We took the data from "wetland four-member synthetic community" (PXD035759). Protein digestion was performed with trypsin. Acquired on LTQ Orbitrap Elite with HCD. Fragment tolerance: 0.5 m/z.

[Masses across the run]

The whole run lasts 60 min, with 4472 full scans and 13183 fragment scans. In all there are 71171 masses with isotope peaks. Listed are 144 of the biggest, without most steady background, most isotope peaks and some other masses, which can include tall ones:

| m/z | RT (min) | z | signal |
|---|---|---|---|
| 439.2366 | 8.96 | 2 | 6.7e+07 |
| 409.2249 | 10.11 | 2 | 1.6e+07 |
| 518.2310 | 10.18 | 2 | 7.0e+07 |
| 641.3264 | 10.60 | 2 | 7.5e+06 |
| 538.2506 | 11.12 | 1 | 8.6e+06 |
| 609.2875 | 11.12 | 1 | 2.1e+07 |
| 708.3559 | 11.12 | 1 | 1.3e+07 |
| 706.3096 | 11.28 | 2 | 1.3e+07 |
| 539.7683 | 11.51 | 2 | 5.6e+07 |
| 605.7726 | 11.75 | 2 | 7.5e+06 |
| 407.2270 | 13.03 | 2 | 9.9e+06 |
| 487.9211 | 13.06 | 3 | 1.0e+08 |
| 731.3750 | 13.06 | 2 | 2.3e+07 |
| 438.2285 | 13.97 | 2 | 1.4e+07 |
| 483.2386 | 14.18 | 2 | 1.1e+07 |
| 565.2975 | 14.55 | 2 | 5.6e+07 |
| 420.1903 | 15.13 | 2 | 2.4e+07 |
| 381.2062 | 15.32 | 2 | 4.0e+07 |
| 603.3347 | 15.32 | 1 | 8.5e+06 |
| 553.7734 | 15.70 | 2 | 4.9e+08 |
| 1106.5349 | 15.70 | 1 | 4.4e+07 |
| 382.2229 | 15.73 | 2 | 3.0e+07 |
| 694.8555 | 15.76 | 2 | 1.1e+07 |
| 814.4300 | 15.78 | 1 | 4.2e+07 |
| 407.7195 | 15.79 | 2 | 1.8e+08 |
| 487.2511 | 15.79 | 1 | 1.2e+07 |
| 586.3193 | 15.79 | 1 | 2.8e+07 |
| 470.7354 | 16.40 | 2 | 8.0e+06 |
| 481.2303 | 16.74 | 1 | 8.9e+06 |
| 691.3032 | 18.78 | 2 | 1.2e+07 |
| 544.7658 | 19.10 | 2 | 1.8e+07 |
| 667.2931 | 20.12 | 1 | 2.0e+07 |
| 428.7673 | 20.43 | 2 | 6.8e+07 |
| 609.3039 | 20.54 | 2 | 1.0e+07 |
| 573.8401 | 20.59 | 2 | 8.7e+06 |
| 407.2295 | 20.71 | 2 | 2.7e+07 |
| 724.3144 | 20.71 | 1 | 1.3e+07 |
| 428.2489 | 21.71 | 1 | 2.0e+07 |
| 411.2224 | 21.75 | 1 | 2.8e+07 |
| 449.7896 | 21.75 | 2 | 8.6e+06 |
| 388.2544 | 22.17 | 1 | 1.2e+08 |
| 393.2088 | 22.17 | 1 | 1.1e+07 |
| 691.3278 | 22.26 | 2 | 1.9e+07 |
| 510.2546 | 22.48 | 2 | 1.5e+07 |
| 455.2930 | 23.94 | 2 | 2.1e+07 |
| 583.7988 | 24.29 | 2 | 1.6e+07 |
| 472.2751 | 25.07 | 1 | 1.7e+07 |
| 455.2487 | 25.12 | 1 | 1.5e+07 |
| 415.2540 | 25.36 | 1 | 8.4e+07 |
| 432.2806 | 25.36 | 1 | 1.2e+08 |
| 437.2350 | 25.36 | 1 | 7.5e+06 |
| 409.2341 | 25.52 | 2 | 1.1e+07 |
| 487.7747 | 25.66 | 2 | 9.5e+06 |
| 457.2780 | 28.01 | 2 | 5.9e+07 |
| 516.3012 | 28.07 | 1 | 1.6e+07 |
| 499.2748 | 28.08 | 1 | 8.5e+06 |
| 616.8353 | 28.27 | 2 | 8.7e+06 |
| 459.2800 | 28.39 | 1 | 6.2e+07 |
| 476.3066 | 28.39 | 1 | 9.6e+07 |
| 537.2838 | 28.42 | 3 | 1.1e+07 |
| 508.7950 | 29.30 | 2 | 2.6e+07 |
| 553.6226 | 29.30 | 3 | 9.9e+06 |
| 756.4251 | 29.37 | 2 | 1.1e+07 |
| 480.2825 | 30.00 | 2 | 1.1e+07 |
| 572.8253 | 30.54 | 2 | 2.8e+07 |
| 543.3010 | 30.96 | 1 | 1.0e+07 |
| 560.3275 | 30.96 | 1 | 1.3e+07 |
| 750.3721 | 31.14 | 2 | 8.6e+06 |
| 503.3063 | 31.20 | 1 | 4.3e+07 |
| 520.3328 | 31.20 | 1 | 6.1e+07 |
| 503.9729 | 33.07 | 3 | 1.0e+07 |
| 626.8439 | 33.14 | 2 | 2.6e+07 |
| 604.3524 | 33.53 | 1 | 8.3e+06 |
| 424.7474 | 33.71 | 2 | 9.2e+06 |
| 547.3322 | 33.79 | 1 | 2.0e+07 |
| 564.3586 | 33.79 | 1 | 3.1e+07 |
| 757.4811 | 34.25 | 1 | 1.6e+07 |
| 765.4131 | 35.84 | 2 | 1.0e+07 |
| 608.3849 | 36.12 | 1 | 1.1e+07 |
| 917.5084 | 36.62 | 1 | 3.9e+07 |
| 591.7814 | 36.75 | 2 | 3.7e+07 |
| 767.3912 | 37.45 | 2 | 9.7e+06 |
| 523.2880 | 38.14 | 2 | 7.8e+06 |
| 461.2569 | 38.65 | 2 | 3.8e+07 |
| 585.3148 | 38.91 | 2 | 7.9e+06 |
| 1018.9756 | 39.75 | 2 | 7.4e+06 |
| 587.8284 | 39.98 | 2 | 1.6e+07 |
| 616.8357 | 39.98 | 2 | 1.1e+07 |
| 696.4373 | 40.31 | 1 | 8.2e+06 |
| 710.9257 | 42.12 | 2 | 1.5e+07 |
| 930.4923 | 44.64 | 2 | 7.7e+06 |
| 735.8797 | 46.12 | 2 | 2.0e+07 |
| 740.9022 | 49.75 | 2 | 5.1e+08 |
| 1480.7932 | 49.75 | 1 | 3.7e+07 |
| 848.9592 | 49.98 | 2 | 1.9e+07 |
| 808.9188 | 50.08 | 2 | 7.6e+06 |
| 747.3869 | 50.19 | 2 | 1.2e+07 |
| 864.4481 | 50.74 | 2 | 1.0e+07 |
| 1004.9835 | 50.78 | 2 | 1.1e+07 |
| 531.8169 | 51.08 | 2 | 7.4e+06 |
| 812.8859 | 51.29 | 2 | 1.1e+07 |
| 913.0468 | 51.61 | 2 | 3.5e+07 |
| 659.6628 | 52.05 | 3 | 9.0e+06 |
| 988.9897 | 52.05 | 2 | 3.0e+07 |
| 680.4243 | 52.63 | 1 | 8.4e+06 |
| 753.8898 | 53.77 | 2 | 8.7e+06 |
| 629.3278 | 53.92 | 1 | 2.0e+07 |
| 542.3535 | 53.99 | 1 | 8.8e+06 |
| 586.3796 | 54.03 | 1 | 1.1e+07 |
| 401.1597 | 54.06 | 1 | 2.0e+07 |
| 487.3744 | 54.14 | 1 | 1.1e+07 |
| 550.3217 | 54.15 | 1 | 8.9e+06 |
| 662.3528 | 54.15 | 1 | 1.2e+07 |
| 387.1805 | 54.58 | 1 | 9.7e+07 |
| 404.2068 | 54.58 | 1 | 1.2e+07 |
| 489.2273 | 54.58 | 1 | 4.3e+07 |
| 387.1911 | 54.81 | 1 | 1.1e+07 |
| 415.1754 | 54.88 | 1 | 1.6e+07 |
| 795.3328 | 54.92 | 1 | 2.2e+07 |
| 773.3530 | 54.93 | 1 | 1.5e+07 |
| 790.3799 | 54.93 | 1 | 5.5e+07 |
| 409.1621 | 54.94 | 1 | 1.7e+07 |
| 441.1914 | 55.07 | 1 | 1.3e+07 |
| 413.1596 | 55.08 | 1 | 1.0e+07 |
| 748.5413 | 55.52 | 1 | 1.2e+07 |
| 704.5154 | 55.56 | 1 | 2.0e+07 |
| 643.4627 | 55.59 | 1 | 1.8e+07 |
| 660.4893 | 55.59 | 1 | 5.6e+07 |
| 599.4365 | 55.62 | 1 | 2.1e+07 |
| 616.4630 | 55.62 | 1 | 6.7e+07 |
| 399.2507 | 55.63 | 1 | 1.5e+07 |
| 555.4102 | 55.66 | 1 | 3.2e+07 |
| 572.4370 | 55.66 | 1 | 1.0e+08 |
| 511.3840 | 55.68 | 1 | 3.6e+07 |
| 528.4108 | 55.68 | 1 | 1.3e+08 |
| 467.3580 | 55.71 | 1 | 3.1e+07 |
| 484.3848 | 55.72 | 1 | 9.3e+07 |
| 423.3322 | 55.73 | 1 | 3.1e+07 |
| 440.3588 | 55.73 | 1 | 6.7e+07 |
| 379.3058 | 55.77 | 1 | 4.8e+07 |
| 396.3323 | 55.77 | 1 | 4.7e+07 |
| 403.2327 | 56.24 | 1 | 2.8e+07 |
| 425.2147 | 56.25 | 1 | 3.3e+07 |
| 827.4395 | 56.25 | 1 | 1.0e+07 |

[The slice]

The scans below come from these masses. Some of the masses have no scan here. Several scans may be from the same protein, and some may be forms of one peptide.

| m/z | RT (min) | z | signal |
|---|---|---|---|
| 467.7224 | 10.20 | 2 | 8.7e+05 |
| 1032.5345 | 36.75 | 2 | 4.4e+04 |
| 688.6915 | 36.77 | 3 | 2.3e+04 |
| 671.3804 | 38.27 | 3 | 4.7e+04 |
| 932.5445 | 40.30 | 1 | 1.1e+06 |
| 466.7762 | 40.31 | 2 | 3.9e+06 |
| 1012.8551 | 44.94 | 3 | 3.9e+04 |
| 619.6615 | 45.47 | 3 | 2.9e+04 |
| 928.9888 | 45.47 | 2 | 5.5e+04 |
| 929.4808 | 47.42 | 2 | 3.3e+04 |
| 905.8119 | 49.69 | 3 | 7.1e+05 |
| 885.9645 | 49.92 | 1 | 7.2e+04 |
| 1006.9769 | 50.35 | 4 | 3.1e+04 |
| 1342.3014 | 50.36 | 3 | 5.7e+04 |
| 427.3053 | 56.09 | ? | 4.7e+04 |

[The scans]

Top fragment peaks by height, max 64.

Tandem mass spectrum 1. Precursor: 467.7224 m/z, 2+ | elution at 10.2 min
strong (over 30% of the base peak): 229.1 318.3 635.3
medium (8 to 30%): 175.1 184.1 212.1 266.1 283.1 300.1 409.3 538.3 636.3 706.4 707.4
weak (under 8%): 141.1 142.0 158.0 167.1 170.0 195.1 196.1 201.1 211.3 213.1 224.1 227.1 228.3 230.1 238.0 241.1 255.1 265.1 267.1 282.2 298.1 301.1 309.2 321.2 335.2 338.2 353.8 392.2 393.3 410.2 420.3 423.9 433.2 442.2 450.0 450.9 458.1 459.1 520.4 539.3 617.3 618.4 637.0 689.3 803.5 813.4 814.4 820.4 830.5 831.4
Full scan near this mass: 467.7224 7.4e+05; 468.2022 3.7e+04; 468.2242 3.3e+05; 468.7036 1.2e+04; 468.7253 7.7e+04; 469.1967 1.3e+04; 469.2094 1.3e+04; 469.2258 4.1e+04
Peak identities:
158.0,y1-NH3
175.1,y1
201.1,a2
212.1,b2-NH3
229.1,b2
282.2,b3-H2O
283.1,b3-NH3
300.1,b3
318.3,y5^2
321.2,y2-NH3
338.2,y2
353.8,y6^2
409.3,y3
410.2,y3 13C
520.4,y4-H2O
538.3,y4
539.3,y4 13C
617.3,y5-H2O
618.4,y5-NH3
635.3,y5
636.3,y5 13C
706.4,y6
707.4,y6 13C
803.5,y7-NH3
820.4,y7
Hits: {"NNAPEAYR": "99%"}

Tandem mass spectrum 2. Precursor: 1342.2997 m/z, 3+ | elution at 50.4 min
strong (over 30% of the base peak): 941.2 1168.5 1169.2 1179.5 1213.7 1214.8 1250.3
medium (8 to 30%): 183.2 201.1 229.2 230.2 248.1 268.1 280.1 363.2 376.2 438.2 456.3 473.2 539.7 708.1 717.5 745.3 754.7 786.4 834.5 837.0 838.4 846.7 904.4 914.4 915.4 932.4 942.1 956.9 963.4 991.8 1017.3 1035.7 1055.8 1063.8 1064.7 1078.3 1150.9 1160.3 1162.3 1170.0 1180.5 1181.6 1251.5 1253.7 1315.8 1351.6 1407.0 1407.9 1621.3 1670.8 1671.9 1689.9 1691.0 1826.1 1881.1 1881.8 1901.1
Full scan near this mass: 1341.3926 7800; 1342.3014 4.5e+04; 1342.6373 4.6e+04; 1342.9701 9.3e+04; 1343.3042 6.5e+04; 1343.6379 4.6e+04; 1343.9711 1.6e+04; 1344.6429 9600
Peak identities:
201.1,a2
229.2,b2
248.1,y2
363.2,y3
376.2,b3
786.4,b7
834.5,y7
941.2,y16^2
963.4,y8
1063.8,y19^2
1168.5,y21^2
1179.5,y10
1180.5,y10 13C
1213.7,b11
1214.8,b11 13C
1250.3,y22^2
1351.6,y12
1407.0,y25^2
1670.8,y14
1671.9,b15-H2O
1689.9,b15
1691.0,b15 13C
Hits: {"DIFPVTIKNNAPTDYPIGSTPITW(diox)TATDENNNEDTK": "85%"}

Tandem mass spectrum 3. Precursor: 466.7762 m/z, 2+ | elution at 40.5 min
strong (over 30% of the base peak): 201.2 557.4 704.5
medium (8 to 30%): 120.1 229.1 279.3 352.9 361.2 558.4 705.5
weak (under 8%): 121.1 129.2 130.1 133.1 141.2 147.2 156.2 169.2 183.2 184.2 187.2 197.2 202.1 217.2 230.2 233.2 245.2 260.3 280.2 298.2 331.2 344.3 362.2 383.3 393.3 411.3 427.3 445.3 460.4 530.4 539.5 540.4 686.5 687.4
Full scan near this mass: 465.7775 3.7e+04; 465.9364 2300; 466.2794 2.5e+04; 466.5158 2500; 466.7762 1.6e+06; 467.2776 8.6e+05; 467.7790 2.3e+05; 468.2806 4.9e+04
Peak identities:
120.1,imm. F
147.2,y1
201.2,a2
229.1,b2
260.3,y2
279.3,y5^2
352.9,y6^2
361.2,y3
362.2,y3 13C
445.3,a4
460.4,y4
540.4,y5-NH3
557.4,y5
558.4,y5 13C
686.5,y6-H2O
704.5,y6
705.5,y6 13C
Hits: {"DIFPVTIK": "99%"}

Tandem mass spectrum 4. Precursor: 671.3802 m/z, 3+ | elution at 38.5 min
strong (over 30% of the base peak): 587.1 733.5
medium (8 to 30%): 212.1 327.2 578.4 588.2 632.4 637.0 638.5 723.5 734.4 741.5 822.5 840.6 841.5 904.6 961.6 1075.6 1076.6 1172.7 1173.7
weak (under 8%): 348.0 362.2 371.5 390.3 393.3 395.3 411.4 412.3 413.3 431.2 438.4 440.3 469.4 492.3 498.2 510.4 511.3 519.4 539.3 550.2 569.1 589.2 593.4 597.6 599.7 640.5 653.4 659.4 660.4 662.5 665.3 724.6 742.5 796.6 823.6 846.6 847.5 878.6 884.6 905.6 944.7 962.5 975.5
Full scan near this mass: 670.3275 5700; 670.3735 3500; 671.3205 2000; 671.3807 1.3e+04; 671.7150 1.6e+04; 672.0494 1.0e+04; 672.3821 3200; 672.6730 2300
Peak identities:
390.3,y4
469.4,b9^2
510.4,b5-NH3
519.4,y5
587.1,y11^2
632.4,y6
640.5,b6
723.5,b7-H2O
724.6,b7-H2O 13C
733.5,y7
734.4,y7 13C
741.5,b7
742.5,b7 13C
822.5,b8-H2O
840.6,b8
846.6,y8
961.6,y9
962.5,y9 13C
1075.6,y10
1076.6,y10 13C
1172.7,y11
1173.7,y11 13C
Hits: {"TTKPVLTVPNDITLEATAK": "99%"}

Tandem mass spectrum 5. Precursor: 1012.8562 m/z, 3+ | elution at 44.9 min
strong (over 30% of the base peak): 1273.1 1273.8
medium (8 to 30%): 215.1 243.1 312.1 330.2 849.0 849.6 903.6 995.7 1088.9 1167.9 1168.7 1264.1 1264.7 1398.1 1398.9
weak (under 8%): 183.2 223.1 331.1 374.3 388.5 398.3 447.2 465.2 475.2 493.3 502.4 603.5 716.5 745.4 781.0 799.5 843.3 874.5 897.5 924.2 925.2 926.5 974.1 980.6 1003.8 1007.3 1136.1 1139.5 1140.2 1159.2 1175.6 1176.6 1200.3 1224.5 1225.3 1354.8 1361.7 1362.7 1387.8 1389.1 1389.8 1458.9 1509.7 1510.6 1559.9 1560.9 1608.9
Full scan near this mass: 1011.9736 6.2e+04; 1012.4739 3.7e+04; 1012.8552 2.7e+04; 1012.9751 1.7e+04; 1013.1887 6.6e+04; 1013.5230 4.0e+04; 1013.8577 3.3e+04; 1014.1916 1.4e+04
Peak identities:
215.1,a2
243.1,b2
312.1,b3-H2O
330.2,b3
374.3,y3
475.2,b4-H2O
493.3,b4
502.4,y4
603.5,y5
716.5,y6
849.0,y24^3
903.6,y25^3
924.2,y17^2
1088.9,y20^2
1167.9,y22^2
1264.1,y24-H2O^2 or y24-NH3^2
1273.1,y24^2
1387.8,y13
1398.1,y26^2
1458.9,y14
1559.9,y15
1560.9,y15 13C
Hits: {"LESYPLGTTEVTWTATDANGNVITKVQK": "99%"}

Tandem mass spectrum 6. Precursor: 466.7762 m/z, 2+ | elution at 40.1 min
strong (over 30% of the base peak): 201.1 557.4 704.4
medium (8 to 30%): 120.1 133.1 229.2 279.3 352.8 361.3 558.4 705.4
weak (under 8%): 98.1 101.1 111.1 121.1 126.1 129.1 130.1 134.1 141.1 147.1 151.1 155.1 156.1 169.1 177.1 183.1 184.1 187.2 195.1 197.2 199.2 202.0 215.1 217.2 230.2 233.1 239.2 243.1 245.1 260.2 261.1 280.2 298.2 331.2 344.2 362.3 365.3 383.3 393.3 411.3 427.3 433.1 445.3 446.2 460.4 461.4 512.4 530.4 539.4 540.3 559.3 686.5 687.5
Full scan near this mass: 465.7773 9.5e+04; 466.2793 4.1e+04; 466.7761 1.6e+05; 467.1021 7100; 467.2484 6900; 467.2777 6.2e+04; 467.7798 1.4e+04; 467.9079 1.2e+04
The same precursor as scan 3 and at about the same time. Shared peaks include that scan's y1, y2, y3, y4, y5, y5^2, y6 and y6^2.
Peak identities:
120.1,imm. F
129.1,y1-H2O
147.1,y1
201.1,a2
229.2,b2
260.2,y2
279.3,y5^2
352.8,y6^2
361.3,y3
362.3,y3 13C
445.3,a4
460.4,y4
461.4,y4 13C
540.3,y5-NH3
557.4,y5
558.4,y5 13C
686.5,y6-H2O
704.4,y6
705.4,y6 13C
Hits: {"DIFPVTIK": "99%"}

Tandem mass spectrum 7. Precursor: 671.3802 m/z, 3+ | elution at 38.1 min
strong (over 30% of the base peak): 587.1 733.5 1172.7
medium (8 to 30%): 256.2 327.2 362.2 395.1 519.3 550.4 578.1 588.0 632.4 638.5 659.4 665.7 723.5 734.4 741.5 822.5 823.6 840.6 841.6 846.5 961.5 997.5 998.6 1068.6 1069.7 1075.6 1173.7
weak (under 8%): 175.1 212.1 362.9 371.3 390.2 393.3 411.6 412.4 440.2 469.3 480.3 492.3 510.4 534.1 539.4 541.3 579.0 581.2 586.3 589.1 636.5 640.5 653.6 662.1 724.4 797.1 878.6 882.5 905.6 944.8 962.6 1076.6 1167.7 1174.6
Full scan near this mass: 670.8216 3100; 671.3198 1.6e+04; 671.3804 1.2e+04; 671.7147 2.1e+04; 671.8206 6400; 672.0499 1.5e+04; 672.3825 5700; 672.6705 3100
The same precursor as scan 4 and at about the same time. Shared peaks include scan 4's y5, y6, y7, y8, y9, y10, y11 and y11^2.
Peak identities:
175.1,a2
371.3,b7^2
390.2,y4
469.3,b9^2
510.4,b5-NH3
519.3,y5
587.1,y11^2
632.4,y6
636.5,y12^2
665.7,prec-H2O^3
723.5,b7-H2O
733.5,y7
734.4,y7 13C
741.5,b7
822.5,b8-H2O
840.6,b8
846.5,y8
905.6,y17^2
961.5,y9
962.6,y9 13C
1075.6,y10
1076.6,y10 13C
1172.7,y11
1173.7,y11 13C
Hits: {"TTKPVLTVPNDITLEATAK": "99%"}

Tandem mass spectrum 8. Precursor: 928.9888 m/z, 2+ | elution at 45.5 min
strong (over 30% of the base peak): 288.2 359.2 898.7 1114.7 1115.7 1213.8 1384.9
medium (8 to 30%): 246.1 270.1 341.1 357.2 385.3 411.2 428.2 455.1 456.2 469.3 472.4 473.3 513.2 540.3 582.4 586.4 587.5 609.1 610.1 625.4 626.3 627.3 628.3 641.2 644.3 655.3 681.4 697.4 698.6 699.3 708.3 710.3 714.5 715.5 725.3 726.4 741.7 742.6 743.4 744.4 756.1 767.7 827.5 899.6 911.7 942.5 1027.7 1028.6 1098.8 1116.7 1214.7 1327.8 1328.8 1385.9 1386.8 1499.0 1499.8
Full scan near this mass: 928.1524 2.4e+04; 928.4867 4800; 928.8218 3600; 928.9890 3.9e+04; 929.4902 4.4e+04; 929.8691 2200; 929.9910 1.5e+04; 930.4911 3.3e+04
Peak identities:
246.1,y2
270.1,b3-H2O
288.2,b3
341.1,b4-H2O
359.2,b4 or y3
455.1,b5-H2O
456.2,b5-NH3
472.4,y4
513.2,b6-NH3
586.4,y5
587.5,y5 13C
627.3,b7-NH3
644.3,b7
714.5,y6
725.3,b8-H2O
743.4,b8
744.4,b8 13C
827.5,y7
898.7,y8
899.6,y8 13C
942.5,b10-NH3
1027.7,y9
1028.6,y9 13C
1114.7,y10
1115.7,y10 13C
1213.8,y11
1214.7,y11 13C
1327.8,y12
1384.9,y13
1385.9,y13 13C
1499.0,y14
1499.8,y14 13C
Hits: {"ATDANGNVSEALQNIIVK": "99%"}

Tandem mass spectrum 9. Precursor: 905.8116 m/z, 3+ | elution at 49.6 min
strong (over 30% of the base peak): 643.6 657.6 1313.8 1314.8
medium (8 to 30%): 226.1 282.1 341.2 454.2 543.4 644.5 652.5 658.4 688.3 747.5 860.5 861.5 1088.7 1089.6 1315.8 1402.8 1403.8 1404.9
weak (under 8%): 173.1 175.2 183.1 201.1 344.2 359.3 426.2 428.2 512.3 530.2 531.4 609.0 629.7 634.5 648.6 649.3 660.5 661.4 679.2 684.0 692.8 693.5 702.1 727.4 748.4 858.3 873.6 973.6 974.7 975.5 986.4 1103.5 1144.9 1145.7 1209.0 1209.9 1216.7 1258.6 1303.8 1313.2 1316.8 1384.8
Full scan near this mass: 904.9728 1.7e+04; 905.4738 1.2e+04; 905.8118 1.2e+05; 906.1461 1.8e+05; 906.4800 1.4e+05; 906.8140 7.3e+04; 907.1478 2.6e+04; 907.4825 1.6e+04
Peak identities:
175.2,y1
183.1,b2-H2O
201.1,b2
359.3,y3
428.2,b4
531.4,y5
543.4,b5
643.6,b12-H2O^2
652.5,b12^2
657.6,y12^2
660.5,y6
702.1,b13^2
727.4,b7-H2O
747.5,y7
748.4,y7 13C
860.5,y8
861.5,y8 13C
973.6,y9
974.7,y9 13C
1088.7,y10
1089.6,y10 13C
1144.9,y21^2
1303.8,b12
1313.8,y12
1314.8,y12 13C
1384.8,b13-H2O
1402.8,b13
1403.8,b13 13C
Hits: {"VTVQDTTKPVM(ox)SVPQDIISEATAIR": "99%"}

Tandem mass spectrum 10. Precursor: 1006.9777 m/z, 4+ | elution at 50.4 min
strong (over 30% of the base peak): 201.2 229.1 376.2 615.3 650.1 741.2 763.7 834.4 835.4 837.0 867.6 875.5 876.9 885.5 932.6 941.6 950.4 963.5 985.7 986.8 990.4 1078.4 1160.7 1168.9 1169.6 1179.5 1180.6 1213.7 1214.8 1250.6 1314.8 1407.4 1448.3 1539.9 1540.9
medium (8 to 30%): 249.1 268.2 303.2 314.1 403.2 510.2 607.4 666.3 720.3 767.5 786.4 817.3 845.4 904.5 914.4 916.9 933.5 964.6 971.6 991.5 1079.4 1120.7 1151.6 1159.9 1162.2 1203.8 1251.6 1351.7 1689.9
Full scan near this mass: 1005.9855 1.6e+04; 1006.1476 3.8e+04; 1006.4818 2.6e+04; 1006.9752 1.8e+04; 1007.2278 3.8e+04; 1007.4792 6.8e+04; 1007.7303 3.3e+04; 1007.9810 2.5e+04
Same neutral mass as scan 2, at another charge and at about the same time. The peaks in common include scan 2's b7, b11, b15, y7, y8, y10, y12 and y21^2.
Peak identities:
201.2,a2
229.1,b2
376.2,b3
607.4,b11^2
720.3,y6
786.4,b7
817.3,y7-NH3
834.4,y7
845.4,b15^2
914.4,b8
963.5,y8
964.6,y8 13C
1078.4,y9
1079.4,y9 13C
1168.9,y21^2
1179.5,y10
1180.6,y10 13C
1213.7,b11
1214.8,b11 13C
1250.6,y11
1251.6,y11 13C
1351.7,y12
1689.9,b15
Hits: {"DIFPVTIKNNAPTDYPIGSTPITW(diox)TATDENNNEDTK": "80%"}

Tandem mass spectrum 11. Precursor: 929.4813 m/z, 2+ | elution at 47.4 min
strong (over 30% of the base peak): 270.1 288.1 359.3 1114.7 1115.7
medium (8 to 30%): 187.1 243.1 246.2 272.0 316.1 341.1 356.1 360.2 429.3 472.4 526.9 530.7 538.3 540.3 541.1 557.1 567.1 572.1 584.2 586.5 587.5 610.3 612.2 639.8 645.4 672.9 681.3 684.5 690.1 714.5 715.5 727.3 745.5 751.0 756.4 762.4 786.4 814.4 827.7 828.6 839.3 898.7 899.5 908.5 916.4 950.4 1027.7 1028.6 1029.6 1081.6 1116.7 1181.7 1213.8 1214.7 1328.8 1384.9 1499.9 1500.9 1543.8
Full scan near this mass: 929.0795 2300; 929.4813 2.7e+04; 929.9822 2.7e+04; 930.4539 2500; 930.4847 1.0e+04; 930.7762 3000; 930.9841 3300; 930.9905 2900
Compared with scan 8, this peptide measures about 0.99 Da heavier. The peaks in common include scan 8's y5, y6, y7, y8, y9, y10, y11 and y13.
Peak identities:
246.2,y2
270.1,b3-H2O
288.1,b3
341.1,b4-H2O
359.3,b4 or y3
472.4,y4
586.5,y5
645.4,b7
714.5,y6
727.3,b8-NH3
814.4,b9-NH3
827.7,y7
898.7,y8
1027.7,y9
1028.6,y9 13C
1114.7,y10
1115.7,y10 13C
1213.8,y11
1214.7,y11 13C
1384.9,y13
1499.9,y14
Hits: {"ATDAN(deam)GNVSEALQNIIVK": "90%", "ATDANGN(deam)VSEALQNIIVK": "5%"}

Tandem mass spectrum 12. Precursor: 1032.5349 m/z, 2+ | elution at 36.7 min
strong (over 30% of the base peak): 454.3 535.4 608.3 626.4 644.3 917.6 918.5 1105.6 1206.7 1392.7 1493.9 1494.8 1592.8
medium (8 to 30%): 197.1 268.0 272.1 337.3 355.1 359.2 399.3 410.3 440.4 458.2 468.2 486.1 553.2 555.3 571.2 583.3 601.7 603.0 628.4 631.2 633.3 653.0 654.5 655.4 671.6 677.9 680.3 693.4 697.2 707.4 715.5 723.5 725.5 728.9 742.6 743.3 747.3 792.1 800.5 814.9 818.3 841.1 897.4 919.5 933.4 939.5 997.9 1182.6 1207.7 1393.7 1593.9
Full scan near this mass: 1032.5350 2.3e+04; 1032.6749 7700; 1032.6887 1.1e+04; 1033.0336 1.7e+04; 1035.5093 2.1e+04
Peak identities:
272.1,b3
355.1,b4-H2O
454.3,b5-H2O
553.2,b6-H2O or y11^2
571.2,b6
633.3,y6
654.5,b7-H2O
747.3,y7
800.5,y8-H2O
818.3,y8
933.4,y9
1105.6,y11
1206.7,y12
1207.7,y12 13C
1392.7,y13
1393.7,y13 13C
1493.9,y14
1494.8,y14 13C
1592.8,y15
1593.9,y15 13C
Hits: {"LGTTVVTWTATDANGNTITK": "99%"}

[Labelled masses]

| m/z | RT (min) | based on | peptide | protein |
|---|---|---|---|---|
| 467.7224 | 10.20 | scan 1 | NNAPEAYR | Type 3a cellulose-binding domain protein (B8I218) |
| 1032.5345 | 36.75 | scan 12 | LGTTVVTWTATDANGNTITK | Type 3a cellulose-binding domain protein (B8I218) |
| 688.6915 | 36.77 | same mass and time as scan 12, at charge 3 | LGTTVVTWTATDANGNTITK | Type 3a cellulose-binding domain protein (B8I218) |
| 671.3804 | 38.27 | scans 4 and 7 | TTKPVLTVPNDITLEATAK | Type 3a cellulose-binding domain protein (B8I218) |
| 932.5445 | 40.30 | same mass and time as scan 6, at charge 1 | DIFPVTIK | Type 3a cellulose-binding domain protein (B8I218) |
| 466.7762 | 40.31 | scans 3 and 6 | DIFPVTIK | Type 3a cellulose-binding domain protein (B8I218) |
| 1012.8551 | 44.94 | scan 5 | LESYPLGTTEVTWTATDANGNVITKVQK | Type 3a cellulose-binding domain protein (B8I218) |
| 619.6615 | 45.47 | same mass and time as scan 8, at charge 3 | ATDANGNVSEALQNIIVK | Type 3a cellulose-binding domain protein (B8I218) |
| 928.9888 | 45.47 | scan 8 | ATDANGNVSEALQNIIVK | Type 3a cellulose-binding domain protein (B8I218) |
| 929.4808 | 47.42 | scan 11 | ATDAN(deam)GNVSEALQNIIVK (site uncertain) | Type 3a cellulose-binding domain protein (B8I218) |
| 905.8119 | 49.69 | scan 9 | VTVQDTTKPVM(ox)SVPQDIISEATAIR | Type 3a cellulose-binding domain protein (B8I218) |
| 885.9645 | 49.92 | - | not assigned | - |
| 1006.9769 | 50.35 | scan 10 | DIFPVTIKNNAPTDYPIGSTPITW(diox)TATDENNNEDTK (uncertain) | Type 3a cellulose-binding domain protein (B8I218), if the peptide is right |
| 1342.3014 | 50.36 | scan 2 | DIFPVTIKNNAPTDYPIGSTPITW(diox)TATDENNNEDTK | Type 3a cellulose-binding domain protein (B8I218) |
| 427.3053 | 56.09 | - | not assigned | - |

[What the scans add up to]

- Scans 1, 2, 3, 4, 5, 6, 7, 8, 9, 11 and 12: 8 peptides of Type 3a cellulose-binding domain protein (Ccel_1491, B8I218). These scans cover residues 946-981, 1046-1063, 1065-1083, 1104-1131, 1257-1284 and 1960-1984 of its 2344 residues. Scan 10 may belong here too.